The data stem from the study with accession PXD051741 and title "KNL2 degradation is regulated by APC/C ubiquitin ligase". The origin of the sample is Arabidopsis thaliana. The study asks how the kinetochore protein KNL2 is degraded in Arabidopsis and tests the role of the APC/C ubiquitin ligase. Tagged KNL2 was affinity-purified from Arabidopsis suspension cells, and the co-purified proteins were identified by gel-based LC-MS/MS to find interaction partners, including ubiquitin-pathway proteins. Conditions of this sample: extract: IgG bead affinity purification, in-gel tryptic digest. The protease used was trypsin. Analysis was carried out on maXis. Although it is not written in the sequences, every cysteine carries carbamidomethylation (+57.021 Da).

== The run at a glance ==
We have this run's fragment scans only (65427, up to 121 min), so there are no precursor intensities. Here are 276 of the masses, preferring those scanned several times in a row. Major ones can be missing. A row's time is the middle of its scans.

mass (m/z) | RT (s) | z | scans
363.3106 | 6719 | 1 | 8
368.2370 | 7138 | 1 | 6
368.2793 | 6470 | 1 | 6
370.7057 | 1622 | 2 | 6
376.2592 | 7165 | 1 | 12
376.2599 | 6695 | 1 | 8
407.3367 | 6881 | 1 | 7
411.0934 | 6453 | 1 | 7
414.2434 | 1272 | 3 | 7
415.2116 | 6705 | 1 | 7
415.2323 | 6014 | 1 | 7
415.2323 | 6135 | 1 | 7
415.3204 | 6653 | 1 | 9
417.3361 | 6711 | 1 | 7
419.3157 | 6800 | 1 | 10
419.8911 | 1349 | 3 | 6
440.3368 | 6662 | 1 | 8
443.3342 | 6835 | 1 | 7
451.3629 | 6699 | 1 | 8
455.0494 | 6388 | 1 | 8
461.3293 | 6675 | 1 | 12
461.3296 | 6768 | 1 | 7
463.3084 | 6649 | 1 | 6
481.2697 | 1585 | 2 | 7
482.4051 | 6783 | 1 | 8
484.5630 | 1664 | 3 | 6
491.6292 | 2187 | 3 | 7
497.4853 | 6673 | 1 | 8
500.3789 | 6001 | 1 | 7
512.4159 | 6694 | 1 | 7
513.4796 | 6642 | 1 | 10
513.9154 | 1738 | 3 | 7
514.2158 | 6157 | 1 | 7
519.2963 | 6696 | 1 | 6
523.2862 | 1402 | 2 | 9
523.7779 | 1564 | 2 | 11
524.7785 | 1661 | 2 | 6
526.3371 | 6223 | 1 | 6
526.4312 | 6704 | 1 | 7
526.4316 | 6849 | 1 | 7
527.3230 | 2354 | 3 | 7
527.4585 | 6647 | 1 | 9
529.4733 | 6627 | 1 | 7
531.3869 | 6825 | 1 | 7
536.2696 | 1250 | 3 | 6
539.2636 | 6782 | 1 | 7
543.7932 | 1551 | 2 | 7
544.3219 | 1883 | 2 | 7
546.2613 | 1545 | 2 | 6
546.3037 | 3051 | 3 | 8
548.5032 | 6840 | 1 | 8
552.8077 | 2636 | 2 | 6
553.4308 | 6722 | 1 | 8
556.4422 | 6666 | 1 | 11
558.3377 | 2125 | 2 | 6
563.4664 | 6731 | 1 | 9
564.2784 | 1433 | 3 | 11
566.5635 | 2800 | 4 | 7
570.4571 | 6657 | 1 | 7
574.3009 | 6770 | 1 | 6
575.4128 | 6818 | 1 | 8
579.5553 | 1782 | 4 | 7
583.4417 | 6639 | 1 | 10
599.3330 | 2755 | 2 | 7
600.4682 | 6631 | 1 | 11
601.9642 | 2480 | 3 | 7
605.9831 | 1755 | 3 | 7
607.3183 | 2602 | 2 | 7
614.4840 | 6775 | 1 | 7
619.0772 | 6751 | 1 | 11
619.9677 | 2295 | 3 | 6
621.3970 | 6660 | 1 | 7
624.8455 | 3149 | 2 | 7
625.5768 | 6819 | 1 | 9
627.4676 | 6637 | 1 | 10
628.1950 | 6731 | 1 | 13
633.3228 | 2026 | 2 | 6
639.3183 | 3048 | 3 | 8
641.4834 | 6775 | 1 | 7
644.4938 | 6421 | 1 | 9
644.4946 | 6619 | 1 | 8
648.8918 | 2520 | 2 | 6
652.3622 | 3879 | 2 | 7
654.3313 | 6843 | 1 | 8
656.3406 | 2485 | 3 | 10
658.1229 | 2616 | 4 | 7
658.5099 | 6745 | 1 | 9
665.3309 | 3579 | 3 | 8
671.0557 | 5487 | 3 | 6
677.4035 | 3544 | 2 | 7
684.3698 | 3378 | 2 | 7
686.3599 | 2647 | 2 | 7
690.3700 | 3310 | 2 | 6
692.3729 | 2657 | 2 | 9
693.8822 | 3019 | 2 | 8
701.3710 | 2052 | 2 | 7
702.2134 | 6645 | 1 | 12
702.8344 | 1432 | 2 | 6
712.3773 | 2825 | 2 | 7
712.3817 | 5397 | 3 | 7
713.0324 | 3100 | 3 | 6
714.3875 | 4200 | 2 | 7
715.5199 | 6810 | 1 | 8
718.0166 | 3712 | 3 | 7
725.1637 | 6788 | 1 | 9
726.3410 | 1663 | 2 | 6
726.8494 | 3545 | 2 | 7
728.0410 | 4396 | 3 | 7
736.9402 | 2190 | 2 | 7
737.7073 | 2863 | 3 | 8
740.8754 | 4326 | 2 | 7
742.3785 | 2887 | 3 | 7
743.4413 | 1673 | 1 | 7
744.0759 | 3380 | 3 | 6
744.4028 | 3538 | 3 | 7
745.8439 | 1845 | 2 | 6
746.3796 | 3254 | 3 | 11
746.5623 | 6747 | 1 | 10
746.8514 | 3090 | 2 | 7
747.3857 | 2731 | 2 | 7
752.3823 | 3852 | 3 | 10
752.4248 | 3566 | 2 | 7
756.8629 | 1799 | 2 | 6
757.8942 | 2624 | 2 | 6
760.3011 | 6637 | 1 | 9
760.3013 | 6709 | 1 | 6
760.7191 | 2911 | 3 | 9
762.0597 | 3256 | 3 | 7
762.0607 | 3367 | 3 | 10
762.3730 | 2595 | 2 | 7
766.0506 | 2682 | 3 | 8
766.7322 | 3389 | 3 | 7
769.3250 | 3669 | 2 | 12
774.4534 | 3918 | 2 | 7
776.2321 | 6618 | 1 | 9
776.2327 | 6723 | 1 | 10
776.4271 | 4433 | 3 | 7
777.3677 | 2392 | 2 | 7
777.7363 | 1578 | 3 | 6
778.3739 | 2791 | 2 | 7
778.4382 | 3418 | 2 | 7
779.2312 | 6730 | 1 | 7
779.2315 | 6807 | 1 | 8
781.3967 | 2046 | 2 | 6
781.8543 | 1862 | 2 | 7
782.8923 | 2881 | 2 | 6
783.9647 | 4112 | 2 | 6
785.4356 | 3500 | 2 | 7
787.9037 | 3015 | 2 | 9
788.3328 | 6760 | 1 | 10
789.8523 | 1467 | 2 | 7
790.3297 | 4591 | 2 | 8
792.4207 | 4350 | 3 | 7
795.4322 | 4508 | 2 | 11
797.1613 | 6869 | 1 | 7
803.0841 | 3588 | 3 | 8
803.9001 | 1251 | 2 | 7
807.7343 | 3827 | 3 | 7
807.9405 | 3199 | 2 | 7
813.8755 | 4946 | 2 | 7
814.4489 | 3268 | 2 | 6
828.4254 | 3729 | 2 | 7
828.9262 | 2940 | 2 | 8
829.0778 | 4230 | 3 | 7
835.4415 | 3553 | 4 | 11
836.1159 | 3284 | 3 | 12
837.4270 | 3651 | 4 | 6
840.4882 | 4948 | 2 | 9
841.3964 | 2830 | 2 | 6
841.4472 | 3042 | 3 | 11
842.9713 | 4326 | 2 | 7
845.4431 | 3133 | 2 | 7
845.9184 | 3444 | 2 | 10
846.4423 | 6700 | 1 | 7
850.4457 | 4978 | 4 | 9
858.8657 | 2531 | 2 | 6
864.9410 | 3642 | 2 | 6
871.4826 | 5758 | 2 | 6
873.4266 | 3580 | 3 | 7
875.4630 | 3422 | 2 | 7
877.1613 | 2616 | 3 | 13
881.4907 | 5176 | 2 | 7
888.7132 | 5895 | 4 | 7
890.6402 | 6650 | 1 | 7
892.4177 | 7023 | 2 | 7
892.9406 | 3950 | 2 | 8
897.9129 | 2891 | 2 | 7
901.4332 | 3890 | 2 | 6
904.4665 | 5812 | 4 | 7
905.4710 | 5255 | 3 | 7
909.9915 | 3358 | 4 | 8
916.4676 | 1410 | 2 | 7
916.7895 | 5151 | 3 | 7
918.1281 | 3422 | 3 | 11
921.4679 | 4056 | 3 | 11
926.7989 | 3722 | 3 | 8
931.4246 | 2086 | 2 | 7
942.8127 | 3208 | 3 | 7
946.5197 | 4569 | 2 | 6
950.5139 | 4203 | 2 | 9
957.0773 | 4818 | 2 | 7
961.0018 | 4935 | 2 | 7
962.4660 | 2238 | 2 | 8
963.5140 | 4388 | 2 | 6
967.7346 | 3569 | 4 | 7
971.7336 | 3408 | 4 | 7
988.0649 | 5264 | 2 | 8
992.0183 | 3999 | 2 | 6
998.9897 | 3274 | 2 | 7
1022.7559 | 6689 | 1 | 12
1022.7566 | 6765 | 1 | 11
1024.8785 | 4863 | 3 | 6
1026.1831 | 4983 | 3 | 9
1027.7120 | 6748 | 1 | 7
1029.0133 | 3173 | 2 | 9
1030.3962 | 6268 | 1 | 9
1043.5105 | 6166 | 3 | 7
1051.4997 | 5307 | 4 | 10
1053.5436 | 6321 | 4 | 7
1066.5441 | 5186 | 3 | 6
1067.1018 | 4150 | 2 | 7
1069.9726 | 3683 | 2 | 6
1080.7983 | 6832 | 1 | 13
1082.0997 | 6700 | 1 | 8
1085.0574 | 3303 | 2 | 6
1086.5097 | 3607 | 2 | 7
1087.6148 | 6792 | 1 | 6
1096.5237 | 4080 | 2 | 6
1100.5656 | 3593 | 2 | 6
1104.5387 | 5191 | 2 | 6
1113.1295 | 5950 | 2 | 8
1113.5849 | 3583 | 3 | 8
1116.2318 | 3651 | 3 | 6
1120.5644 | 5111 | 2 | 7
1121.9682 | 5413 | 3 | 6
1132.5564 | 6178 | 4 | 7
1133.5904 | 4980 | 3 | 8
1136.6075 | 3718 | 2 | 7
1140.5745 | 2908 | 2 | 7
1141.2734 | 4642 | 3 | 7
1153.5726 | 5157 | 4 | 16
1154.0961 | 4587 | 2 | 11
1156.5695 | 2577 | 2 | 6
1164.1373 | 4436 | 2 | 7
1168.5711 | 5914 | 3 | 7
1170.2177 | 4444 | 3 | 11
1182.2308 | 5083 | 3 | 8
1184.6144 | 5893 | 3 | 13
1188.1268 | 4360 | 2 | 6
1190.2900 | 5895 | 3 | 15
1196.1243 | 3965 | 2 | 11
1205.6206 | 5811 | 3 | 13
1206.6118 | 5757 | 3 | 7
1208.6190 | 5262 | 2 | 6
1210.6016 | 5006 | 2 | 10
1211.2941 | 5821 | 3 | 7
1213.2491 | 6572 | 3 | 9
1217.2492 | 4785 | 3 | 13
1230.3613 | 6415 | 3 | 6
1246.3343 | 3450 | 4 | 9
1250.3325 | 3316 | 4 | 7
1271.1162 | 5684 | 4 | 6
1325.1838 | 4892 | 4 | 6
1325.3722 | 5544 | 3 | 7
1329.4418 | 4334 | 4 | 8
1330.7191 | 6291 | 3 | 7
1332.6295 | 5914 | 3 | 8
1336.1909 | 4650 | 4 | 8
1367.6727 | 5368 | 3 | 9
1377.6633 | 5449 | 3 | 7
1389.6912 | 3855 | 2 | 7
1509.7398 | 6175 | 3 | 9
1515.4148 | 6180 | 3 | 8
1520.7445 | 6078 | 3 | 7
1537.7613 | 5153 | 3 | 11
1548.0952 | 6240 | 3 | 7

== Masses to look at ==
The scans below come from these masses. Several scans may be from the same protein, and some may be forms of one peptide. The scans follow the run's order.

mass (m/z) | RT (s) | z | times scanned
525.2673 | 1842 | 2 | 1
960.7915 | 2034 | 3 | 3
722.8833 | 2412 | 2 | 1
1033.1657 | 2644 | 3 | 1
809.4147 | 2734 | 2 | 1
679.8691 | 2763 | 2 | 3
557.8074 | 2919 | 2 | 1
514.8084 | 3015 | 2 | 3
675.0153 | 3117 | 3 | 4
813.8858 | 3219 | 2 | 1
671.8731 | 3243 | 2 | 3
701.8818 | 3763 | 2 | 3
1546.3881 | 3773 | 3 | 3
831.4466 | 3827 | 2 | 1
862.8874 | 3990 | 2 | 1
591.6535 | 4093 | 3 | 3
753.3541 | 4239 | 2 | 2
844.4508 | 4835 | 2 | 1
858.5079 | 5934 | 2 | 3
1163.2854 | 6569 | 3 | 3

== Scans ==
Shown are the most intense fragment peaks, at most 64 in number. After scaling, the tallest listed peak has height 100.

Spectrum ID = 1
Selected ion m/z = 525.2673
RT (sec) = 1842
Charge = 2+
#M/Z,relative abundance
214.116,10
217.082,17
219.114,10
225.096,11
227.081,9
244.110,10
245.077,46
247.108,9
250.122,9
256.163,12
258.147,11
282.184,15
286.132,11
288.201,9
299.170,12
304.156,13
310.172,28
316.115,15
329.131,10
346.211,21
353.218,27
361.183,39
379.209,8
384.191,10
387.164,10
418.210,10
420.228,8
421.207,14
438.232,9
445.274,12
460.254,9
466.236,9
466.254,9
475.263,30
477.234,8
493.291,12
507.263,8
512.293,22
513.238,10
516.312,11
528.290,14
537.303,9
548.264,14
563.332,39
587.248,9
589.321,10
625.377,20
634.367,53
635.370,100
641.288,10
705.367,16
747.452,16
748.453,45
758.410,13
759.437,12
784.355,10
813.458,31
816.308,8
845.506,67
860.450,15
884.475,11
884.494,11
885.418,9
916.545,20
Assignments: 346.211: y3 +AQK, 445.274: y4 +V, 516.312: y5 +A, 245.077: b2 +DE, 316.115: b3 +A, 258.147: y2-NH3, 587.248: b6-H2O, 885.418: b9-H2O, 217.082: a2
Matches:
1. DEAAFAVAQK	90%

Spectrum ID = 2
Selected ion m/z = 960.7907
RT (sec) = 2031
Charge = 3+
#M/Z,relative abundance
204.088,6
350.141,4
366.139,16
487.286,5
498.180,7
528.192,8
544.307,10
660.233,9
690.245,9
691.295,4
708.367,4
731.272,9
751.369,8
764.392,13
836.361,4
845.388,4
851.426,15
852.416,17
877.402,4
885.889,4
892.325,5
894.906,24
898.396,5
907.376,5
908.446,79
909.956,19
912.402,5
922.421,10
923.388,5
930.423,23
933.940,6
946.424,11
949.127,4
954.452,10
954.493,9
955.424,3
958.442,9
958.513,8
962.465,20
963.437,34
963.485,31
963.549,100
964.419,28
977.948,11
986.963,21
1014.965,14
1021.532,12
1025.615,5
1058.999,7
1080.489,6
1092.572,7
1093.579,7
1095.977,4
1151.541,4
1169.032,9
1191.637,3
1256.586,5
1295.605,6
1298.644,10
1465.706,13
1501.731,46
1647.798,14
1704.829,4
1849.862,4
Assignments: 487.286: y5, 544.307: y6 +G, 764.392: y8 +GY, 851.426: y9 +S, 908.446: y10 +G, 1021.532: y11 +L, 1092.572: y12 +A, 1191.637: y13 +V, 1256.586: b13, 894.906: b19 2+, 930.423: b20 2+ +A, 986.963: b21 2+ +L, 1058.999: b23 2+ +GS, 1169.032: b25 2+ +GY, 1295.605: b28 2+ +GPV, 1151.541: b12-H2O, 836.361: b18-H2O 2+, 1093.579: y12 13C
Matches:
1. QSTQTSHGLSAASSSSGDVALGSGYGPVSGK	90%

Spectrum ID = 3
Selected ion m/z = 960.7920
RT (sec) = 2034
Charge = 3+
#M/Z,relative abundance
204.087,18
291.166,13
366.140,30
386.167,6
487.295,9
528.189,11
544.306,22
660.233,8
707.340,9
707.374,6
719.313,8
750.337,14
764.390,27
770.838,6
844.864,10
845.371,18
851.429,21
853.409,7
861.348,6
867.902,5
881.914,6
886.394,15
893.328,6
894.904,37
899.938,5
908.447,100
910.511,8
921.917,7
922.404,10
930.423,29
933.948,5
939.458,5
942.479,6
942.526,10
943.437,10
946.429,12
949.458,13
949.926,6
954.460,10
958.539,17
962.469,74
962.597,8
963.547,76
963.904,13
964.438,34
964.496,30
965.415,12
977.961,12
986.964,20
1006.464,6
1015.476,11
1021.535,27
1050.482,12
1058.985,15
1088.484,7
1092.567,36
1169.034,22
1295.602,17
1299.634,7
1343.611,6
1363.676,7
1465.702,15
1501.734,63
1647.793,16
Same precursor as scan 2 and at about the same time. Recurring here: that scan's b28 2+, y5, y6, y8, y9, y10, y11 and y12.
Assignments: 291.166: y3 +SGK, 487.295: y5 +PV, 544.306: y6 +G, 707.374: y7 +Y, 764.390: y8 +G, 851.429: y9 +S, 908.447: y10 +G, 1021.535: y11 +L, 1092.567: y12 +A, 1363.676: y15 +GDV, 1343.611: b14, 845.371: b18 2+, 894.904: b19 2+ +V, 930.423: b20 2+ +A, 986.964: b21 2+ +L, 1015.476: b22 2+ +G, 1058.985: b23 2+ +S, 1169.034: b25 2+ +GY, 1295.602: b28 2+ +GPV, 750.337: b16-H2O 2+, 886.394: b19-NH3 2+, 921.917: b20-NH3 2+, 977.961: b21-H2O 2+, 1006.464: b22-H2O 2+, 1050.482: b23-NH3 2+
Matches:
1. QSTQTSHGLSAASSSSGDVALGSGYGPVSGK	90%

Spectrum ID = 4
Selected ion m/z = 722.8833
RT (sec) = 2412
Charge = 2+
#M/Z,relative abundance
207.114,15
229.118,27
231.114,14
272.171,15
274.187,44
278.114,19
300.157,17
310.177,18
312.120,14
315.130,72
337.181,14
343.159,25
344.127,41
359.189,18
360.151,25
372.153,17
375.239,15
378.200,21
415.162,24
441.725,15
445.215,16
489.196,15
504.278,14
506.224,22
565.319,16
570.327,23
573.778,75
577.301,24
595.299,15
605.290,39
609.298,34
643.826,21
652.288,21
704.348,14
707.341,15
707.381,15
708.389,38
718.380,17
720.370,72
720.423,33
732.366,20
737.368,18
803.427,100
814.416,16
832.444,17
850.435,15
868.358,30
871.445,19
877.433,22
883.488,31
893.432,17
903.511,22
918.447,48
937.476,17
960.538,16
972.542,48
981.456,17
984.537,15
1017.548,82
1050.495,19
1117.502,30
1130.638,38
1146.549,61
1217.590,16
Assignments: 310.177: y2 +YK, 570.327: y4 +FL, 707.381: y5 +H, 903.511: y7 +PV, 960.538: y8 +G, 1017.548: y9 +G, 1130.638: y10 +L, 315.130: b3 +NAE, 720.370: b8-H2O
Matches:
1. NAELGGPVHFLYK	99%
Apparently also in the isolation window: VEAPMDPTTELSR (2+), giving 229.118: b2, 300.157: b3, 504.278: y4, 803.427: y7, 1146.549: y10, 1217.590: y11

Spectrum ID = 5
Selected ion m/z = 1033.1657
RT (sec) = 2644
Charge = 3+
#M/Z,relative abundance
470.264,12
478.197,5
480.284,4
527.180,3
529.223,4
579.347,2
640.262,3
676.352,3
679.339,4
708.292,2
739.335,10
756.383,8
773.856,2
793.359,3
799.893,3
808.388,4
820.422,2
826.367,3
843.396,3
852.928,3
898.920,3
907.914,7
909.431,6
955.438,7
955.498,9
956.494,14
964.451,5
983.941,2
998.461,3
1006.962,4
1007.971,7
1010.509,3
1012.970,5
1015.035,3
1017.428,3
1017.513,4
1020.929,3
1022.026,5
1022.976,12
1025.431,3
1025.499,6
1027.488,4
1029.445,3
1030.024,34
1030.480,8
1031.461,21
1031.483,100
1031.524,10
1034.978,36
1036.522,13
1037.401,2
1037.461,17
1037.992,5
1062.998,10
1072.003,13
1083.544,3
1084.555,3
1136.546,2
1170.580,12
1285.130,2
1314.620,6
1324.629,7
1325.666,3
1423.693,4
Assignments: 470.264: y4, 955.498: y8, 1083.544: y9 +Q, 1170.580: y10 +S, 1285.130: y23 2+, 529.223: b5, 793.359: b15 2+, 907.914: b17 2+ +TQ, 964.451: b18 2+ +I, 1007.971: b19 2+ +S, 1072.003: b20 2+ +Q, 1314.620: b24 2+, 898.920: b17-H2O 2+, 955.438: b18-H2O 2+, 1062.998: b20-H2O 2+, 1027.488: prec-NH3 3+, 1084.555: y9 13C
Matches:
1. EIDGNPDFSNKDPGVTQISQPQM[Oxidation]IPEPK	90%
Apparently also in the isolation window: M[Oxidation]YSELVSTNITEGGPYASK (2+), giving 527.180: b4, 640.262: b5, 679.339: y7, 739.335: b6, 808.388: y8, 826.367: b7, 909.431: y9, 1324.629: y13

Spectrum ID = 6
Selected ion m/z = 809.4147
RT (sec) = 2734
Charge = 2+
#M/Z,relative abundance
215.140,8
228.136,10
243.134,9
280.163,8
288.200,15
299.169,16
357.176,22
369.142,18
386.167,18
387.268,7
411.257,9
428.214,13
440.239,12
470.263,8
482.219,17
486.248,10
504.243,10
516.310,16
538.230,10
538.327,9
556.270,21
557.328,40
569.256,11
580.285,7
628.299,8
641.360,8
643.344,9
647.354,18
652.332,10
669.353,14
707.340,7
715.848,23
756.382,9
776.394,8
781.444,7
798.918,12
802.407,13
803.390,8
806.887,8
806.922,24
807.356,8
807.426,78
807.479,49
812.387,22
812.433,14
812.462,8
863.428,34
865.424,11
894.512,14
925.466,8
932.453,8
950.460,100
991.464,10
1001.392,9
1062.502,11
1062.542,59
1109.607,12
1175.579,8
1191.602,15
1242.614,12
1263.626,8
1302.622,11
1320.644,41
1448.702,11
Assignments: 486.248: y4, 991.464: y8, 1062.502: y9 +A, 1175.579: y10 +L, 243.134: b2 +EL, 538.327: b5-H2O, 215.140: a2
Matches:
1. ELLSLAEYNVHMAK	90%
Apparently also in the isolation window: AVQEQLSSEMEVLR (2+), giving 288.200: y2, 299.169: b3, 387.268: y3, 428.214: b4, 516.310: y4, 556.270: b5, 647.354: y5, 669.353: b6, 756.382: b7, 776.394: y6, 863.428: y7, 950.460: y8, 1191.602: y10, 1320.644: y11, 1448.702: y12

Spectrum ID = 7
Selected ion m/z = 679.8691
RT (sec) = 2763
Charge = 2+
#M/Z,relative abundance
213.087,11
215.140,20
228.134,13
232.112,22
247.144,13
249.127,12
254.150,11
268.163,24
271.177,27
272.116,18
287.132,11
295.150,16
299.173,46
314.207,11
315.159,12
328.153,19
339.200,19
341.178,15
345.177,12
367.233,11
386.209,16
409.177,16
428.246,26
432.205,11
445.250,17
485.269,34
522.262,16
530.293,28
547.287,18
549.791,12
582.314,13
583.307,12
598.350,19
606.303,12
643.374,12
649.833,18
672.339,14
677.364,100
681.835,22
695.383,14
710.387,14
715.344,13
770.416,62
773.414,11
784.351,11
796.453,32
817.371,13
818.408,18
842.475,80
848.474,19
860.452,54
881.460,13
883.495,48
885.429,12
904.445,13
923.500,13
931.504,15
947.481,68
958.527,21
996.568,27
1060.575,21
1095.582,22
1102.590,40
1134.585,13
Assignments: 409.177: y3 +M[Oxidation]DK, 522.262: y4 +L, 860.452: y7 +PIQ, 1060.575: y9 +LS, 299.173: b3 +ANI, 345.177: y3-CH4SO, 883.495: y8-CH4SO, 271.177: a3
Matches:
1. ANILSPIQLM[Oxidation]DK	90%

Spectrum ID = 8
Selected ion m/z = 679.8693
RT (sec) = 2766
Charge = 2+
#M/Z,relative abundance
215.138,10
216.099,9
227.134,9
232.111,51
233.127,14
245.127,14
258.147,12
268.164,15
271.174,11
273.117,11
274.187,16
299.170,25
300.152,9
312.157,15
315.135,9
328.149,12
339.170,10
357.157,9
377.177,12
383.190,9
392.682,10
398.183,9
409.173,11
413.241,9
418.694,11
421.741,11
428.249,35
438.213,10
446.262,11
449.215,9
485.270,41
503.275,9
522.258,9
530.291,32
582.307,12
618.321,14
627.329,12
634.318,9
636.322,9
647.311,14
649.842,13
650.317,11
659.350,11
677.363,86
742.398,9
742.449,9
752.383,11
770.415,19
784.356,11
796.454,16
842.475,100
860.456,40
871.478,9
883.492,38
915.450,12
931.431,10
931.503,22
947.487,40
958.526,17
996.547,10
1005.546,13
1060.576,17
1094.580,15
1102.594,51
Same precursor as scan 7 and at about the same time. Shared peaks include scan 7's b3, y3, y4, y7 and y9.
Assignments: 409.173: y3 +M[Oxidation]DK, 522.258: y4 +L, 650.317: y5 +Q, 860.456: y7 +PI, 947.487: y8 +S, 1060.576: y9 +L, 299.170: b3 +ANI, 796.454: y7-CH4SO, 883.492: y8-CH4SO, 271.174: a3
Matches:
1. ANILSPIQLM[Oxidation]DK	90%

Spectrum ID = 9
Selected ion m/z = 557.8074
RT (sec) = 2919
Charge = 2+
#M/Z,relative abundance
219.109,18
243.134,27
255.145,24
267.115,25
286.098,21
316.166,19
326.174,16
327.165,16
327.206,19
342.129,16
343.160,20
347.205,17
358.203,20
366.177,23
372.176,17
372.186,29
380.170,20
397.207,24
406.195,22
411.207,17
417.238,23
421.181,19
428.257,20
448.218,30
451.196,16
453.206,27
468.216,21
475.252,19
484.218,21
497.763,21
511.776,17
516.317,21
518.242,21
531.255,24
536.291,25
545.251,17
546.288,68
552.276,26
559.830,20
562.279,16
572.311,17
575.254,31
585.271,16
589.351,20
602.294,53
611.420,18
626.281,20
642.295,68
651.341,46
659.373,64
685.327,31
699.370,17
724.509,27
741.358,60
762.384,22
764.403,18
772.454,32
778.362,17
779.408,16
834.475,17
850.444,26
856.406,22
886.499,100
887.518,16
Assignments: 417.238: y3 +ELR, 546.288: y4 +E, 659.373: y5 +L, 772.454: y6 +L, 886.499: y7 +N, 343.160: b3 +VEN
Matches:
1. VENLLEELR	80%

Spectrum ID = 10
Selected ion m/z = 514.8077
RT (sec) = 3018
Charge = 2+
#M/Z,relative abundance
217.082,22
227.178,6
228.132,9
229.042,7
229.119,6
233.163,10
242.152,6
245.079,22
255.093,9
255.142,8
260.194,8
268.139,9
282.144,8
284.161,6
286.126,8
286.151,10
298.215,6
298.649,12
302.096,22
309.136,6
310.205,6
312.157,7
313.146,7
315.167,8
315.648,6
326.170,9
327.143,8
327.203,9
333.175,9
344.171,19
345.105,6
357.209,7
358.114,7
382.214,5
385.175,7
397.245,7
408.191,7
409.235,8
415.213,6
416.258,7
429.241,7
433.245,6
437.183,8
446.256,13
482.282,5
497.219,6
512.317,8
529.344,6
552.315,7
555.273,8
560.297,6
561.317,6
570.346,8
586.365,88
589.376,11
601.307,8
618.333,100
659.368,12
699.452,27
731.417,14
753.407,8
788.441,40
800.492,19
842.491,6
Assignments: 416.258: y3 +IQR, 529.344: y4 +L, 586.365: y5 +G, 699.452: y6 +I, 800.492: y7 +T, 229.119: b2 +DI, 286.151: y2-NH3, 512.317: y4-NH3, 312.157: b3-H2O
Matches:
1. DITIGLIQR	90%

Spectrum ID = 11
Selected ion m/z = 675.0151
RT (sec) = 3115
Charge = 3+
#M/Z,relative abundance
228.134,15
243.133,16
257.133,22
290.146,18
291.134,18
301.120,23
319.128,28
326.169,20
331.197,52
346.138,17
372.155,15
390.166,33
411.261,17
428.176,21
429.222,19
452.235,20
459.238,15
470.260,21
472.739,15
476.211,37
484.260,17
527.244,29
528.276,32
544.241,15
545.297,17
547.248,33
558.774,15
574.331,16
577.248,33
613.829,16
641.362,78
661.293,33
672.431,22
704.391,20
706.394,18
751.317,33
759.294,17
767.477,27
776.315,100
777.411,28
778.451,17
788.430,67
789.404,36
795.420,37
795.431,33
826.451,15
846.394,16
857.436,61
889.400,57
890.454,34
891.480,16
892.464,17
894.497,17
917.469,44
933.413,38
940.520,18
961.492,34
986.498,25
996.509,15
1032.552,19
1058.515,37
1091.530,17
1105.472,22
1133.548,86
Assignments: 331.197: y3 +PSK, 545.297: y5 +DV, 857.436: y8 +PNT, 429.222: y8 2+, 472.739: y9 2+ +S, 1058.515: y10 +N, 470.260: b4, 795.420: b7 +PLD, 894.497: b8 +V, 528.276: y5-NH3, 777.411: b7-H2O
Matches:
1. QIDLPLDVANSPNTDVPSK	90%

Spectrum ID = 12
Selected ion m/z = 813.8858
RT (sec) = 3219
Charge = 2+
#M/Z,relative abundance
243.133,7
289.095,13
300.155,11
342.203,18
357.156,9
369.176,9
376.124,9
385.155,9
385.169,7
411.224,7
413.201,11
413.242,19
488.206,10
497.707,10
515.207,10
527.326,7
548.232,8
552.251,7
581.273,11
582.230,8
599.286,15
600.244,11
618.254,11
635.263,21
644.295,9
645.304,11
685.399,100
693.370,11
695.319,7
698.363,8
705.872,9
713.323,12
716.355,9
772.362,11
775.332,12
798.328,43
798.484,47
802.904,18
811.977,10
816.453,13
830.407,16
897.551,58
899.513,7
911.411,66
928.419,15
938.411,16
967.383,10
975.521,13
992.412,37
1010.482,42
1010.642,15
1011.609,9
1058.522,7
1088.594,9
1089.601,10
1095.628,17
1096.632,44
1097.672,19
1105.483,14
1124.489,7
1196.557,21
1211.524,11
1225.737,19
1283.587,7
Assignments: 548.232: y4, 635.263: y5 +S, 798.328: y6 +Y, 911.411: y7 +I, 1010.482: y8 +V, 1196.557: y9 +W, 1283.587: y10 +S, 243.133: b2 +EL, 716.355: b6, 413.201: b4-H2O, 599.286: b5-H2O
Matches:
1. ELTSWVIYSEEDR	99%
Apparently also in the isolation window: EICQSIVIPNVSLR (2+), giving 618.254: b5, 685.399: y6, 798.484: y7, 830.407: b7, 897.551: y8, 1097.672: y10

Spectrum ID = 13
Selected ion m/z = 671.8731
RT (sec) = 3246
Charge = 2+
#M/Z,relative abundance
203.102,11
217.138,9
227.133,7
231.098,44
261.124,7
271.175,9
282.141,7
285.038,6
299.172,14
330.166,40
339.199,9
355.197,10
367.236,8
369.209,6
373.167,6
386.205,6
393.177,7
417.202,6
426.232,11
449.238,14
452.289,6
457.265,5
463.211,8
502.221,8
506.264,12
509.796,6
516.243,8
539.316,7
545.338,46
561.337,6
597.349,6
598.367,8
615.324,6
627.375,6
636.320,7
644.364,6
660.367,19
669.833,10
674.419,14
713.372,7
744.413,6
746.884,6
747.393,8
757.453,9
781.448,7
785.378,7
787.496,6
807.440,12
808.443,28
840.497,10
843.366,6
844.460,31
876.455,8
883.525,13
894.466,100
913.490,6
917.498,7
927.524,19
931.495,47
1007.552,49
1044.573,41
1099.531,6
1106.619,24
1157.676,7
Against scan 7, the neutral mass is about 15.99 Da lighter. Recurring here: that scan's b3. Moved by the same mass: scan 7's y3 to 393.177, y4 to 506.264, y7 to 844.460, y9 to 1044.573.
Assignments: 393.177: y3 +MDK, 506.264: y4 +L, 747.393: y6 +IQ, 844.460: y7 +P, 931.495: y8 +S, 1044.573: y9 +L, 1157.676: y10 +I, 299.172: b3 +ANI, 913.490: y8-H2O, 282.141: b3-NH3, 271.175: a3, 426.232: SPIQ internal, 452.289: PIQL internal
Matches:
1. ANILSPIQLMDK	99%

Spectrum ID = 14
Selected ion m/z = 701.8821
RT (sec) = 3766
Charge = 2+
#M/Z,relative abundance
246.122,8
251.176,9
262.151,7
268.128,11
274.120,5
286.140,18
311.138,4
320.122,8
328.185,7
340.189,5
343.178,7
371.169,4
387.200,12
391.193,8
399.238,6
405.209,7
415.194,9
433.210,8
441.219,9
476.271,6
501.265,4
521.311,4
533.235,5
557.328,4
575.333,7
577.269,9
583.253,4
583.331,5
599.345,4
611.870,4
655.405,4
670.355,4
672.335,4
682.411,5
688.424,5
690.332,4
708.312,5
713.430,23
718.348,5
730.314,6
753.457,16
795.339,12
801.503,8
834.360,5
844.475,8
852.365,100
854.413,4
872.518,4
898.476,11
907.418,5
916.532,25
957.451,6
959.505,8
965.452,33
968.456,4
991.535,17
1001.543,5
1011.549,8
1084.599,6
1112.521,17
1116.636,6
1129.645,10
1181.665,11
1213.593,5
Assignments: 476.271: y4, 575.333: y5 +V, 688.424: y6 +L, 801.503: y7 +I, 916.532: y8 +D, 1129.645: y10 +NV, 274.120: b2 +SW, 557.328: y5-H2O, 246.122: a2
Matches:
1. SWNVDILVDTIK	90%

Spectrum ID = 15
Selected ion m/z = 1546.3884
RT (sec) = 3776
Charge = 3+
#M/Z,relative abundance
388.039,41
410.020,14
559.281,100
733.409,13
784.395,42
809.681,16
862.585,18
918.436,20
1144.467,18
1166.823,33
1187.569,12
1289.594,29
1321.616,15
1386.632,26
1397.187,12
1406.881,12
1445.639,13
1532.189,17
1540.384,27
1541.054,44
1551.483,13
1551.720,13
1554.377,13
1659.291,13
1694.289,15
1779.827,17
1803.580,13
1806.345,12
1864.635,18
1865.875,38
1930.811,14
Assignments: -
Matches: no peptide assigned

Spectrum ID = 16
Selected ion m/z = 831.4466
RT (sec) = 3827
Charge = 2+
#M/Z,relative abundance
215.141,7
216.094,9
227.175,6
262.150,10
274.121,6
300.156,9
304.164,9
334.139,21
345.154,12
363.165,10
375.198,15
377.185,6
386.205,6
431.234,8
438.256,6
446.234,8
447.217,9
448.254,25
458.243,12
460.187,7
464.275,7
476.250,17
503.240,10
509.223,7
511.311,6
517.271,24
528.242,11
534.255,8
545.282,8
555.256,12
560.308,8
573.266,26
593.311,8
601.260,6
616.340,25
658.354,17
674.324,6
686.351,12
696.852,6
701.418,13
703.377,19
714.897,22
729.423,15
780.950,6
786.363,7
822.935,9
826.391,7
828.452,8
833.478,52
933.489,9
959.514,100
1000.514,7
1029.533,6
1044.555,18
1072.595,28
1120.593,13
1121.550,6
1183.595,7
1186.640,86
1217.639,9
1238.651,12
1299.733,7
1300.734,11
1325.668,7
Assignments: 304.164: y2 +ER, 375.198: y3 +A, 446.234: y4 +A, 517.271: y5 +A, 616.340: y6 +V, 729.423: y7 +L, 959.514: y9 +ET, 1072.595: y10 +I, 1186.640: y11 +N, 1299.733: y12 +L, 363.165: b4, 476.250: b5 +L, 703.377: b7 +NI, 274.121: b3-H2O, 345.154: b4-H2O, 458.243: b5-H2O, 573.266: b6-NH3, 686.351: b7-NH3, 448.254: a5, 822.935: prec-NH3 2+, 386.205: SALN internal, 1300.734: y12 13C
Matches:
1. FGSALNIETLVAAAER	99%

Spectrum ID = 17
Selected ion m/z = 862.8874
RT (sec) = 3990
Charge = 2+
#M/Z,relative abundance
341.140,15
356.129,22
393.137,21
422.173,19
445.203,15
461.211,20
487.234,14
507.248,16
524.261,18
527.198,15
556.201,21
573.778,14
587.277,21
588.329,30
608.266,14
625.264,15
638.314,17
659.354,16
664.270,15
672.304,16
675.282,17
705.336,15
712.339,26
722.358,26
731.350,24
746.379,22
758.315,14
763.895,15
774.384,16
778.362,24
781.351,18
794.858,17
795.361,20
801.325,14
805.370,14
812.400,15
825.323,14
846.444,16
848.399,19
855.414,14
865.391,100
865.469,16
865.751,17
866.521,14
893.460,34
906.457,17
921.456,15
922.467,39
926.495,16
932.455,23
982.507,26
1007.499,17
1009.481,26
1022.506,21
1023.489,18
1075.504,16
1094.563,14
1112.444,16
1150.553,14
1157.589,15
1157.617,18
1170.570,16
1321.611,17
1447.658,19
Assignments: 746.379: y6, 893.460: y7 +F, 1022.506: y8 +E, 1447.658: y11 +DYF, 393.137: b3 +NYD, 556.201: b4 +Y
Matches:
1. NYDYFEFLTPEMR	90%

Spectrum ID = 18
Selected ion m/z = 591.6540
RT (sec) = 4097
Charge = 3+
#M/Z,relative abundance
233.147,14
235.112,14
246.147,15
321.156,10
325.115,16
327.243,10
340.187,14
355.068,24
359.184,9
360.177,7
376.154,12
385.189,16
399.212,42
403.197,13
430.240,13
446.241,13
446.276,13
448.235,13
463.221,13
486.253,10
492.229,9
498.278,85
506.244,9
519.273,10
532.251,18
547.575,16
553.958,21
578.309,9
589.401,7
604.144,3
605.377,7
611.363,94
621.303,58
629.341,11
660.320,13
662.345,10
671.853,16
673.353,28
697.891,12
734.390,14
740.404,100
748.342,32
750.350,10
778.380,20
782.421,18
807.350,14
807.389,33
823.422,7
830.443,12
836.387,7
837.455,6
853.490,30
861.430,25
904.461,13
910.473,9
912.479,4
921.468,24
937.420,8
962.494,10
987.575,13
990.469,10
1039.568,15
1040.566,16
Assignments: 399.212: y3 +SHR, 498.278: y4 +V, 611.363: y5 +L, 740.404: y6 +E, 853.490: y7 +L, 1039.568: y8 +W, 629.341: y10 2+ +FA, 830.443: y14 2+, 553.958: y14 3+, 734.390: b7, 403.197: PAFS internal, 621.303: PAFSFA internal, 1040.566: y8 13C
Matches:
1. IPAFSFAWLELVSHR	99%

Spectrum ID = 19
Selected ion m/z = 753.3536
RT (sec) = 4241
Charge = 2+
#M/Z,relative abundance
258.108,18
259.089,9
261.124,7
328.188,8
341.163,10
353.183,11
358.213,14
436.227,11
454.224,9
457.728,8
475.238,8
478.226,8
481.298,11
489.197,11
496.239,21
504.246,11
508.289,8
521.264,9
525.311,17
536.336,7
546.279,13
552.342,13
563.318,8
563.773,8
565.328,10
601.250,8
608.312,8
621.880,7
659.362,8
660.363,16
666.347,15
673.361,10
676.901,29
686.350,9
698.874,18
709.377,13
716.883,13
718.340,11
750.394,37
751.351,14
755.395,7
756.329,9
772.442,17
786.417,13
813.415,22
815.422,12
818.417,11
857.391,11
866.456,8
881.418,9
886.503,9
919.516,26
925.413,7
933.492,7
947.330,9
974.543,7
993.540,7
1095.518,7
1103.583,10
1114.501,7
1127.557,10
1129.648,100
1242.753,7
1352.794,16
Assignments: 496.239: y4, 666.347: y6 +GI, 813.415: y7 +F, 1114.501: y9 +DW, 478.226: y4-H2O, 489.197: b4-H2O
Matches:
1. EVYDWFGISFDK	90%

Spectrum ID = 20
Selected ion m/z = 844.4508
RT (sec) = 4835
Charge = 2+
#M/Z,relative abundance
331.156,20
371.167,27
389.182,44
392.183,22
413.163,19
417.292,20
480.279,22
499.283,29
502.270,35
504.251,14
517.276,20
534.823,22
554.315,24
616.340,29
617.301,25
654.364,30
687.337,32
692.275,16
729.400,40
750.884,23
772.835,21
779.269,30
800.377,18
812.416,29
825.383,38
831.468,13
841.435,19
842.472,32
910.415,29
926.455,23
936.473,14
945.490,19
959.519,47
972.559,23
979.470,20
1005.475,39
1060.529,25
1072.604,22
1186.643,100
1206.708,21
Assignments: 517.276: y5, 616.340: y6 +V, 959.519: y9 +ETL, 1072.604: y10 +I, 1186.643: y11 +N, 389.182: b4, 502.270: b5 +L, 729.400: b7 +NI, 371.167: b4-H2O
Matches:
1. [Delta:H(2)C(2)]-FGSALNIETLVAAAER	40%

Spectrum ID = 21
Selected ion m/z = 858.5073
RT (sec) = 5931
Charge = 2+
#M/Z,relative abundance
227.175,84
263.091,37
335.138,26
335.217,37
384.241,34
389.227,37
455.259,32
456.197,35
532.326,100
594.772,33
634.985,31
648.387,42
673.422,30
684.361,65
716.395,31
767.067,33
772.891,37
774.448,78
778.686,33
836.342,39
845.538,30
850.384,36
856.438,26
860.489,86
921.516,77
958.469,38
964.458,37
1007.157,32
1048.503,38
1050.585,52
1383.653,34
Assignments: 532.326: y4, 774.448: y6 +LE, 921.516: y7 +F, 227.175: b2 +LL
Matches:
1. LLVDLLQFLEPFLR	90%

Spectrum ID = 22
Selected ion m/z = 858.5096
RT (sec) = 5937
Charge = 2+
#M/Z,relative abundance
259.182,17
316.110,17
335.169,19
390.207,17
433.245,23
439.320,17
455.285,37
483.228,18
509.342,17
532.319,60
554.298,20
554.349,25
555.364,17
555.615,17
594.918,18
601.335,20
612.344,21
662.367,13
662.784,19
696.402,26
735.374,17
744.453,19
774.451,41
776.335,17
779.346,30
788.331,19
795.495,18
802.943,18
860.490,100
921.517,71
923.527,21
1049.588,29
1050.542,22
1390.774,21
Same precursor as scan 21 and at about the same time. Shared peaks include that scan's y4, y6 and y7.
Assignments: 532.319: y4, 774.451: y6 +LE, 921.517: y7 +F, 1049.588: y8 +Q, 1390.774: y11 +DLL, 554.349: b5, 795.495: b7 +LQ
Matches:
1. LLVDLLQFLEPFLR	90%

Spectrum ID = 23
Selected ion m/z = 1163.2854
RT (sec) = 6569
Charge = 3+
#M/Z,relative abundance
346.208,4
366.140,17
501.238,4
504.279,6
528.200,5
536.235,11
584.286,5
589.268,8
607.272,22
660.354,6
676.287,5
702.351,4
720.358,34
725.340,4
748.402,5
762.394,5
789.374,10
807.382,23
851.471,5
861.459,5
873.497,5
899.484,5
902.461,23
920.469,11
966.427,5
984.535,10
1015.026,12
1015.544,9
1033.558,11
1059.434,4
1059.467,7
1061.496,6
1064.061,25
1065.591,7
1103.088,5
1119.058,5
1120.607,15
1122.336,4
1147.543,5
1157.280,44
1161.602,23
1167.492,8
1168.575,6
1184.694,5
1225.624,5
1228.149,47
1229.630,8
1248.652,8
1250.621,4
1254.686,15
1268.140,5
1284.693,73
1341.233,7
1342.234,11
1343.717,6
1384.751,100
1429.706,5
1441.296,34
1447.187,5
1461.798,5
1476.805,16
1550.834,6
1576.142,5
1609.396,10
Assignments: 899.484: y17 2+, 1064.061: y20 2+ +VTE, 1120.607: y21 2+ +L, 1228.149: y23 2+ +QS, 1284.693: y24 2+ +L, 1341.233: y25 2+ +L, 1384.751: y26 2+ +S, 1441.296: y27 2+ +I, 1476.805: y28 2+ +A, 536.235: b5, 607.272: b6 +A, 720.358: b7 +I, 807.382: b8 +S, 920.469: b9 +L, 1033.558: b10 +L, 1248.652: b12 +QS, 589.268: b6-H2O, 702.351: b7-H2O, 789.374: b8-H2O, 902.461: b9-H2O, 1015.544: b10-H2O, 1343.717: b13-H2O, 1157.280: prec-H2O 3+
Matches:
1. TATDFAISLLQSLVTEESSVISELHSLVDALAK	90%

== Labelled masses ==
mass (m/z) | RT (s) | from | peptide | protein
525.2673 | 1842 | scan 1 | DEAAFAVAQK | Transcription regulator (A0A178WMX0)
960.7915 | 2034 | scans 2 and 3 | QSTQTSHGLSAASSSSGDVALGSGYGPVSGK | Transcription regulator (A0A178WMX0)
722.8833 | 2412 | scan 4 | NAELGGPVHFLYK | Transcription regulator (A0A178WMX0)
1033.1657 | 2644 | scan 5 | EIDGNPDFSNKDPGVTQISQPQM[Oxidation]IPEPK | Transcription regulator (A0A178WMX0)
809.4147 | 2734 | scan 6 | ELLSLAEYNVHMAK | Transcription regulator (A0A178WMX0)
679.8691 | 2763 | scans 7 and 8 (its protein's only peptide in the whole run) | ANILSPIQLM[Oxidation]DK | At2g19790 (rests on one peptide)
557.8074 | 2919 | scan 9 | VENLLEELR (uncertain) | Probable alanine--tRNA ligase, chloroplastic (A0A7G2FEC7), if the peptide is right
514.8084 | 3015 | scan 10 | DITIGLIQR | Transcription regulator (A0A178WMX0)
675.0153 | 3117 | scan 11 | QIDLPLDVANSPNTDVPSK | Transcription regulator (A0A178WMX0)
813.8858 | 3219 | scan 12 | ELTSWVIYSEEDR | Transcription regulator (A0A178WMX0)
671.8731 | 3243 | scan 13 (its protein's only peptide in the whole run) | ANILSPIQLMDK | At2g19790 (rests on one peptide)
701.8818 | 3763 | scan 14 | SWNVDILVDTIK | Transcription regulator (A0A178WMX0)
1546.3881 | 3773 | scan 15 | not assigned | -
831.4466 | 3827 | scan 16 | FGSALNIETLVAAAER | Transcription regulator (A0A178WMX0)
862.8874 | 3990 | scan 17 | NYDYFEFLTPEMR | CHER1
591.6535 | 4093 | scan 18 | IPAFSFAWLELVSHR | Transcription regulator (A0A178WMX0)
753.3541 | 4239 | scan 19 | EVYDWFGISFDK | At4g13780
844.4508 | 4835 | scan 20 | [Delta:H(2)C(2)]-FGSALNIETLVAAAER (only a guess) | Transcription regulator (A0A178WMX0), if the peptide is right
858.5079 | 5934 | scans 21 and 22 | LLVDLLQFLEPFLR | Transcription regulator (A0A178WMX0)
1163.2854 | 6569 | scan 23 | TATDFAISLLQSLVTEESSVISELHSLVDALAK | Transcription regulator (A0A178WMX0)

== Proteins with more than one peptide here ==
- Scans 1, 2, 3, 4, 5, 6, 10, 11, 12, 14, 16, 18, 21, 22 and 23: 13 peptides of Transcription regulator (AXX17_At1g01200, A0A178WMX0). These scans cover residues 307-318, 921-936, 1160-1187, 1194-1212, 1481-1511, 1657-1666, 1701-1713, 1718-1740, 1749-1781, 2028-2042 and 2063-2089 of its 2378 residues. Scan 20 may belong here too.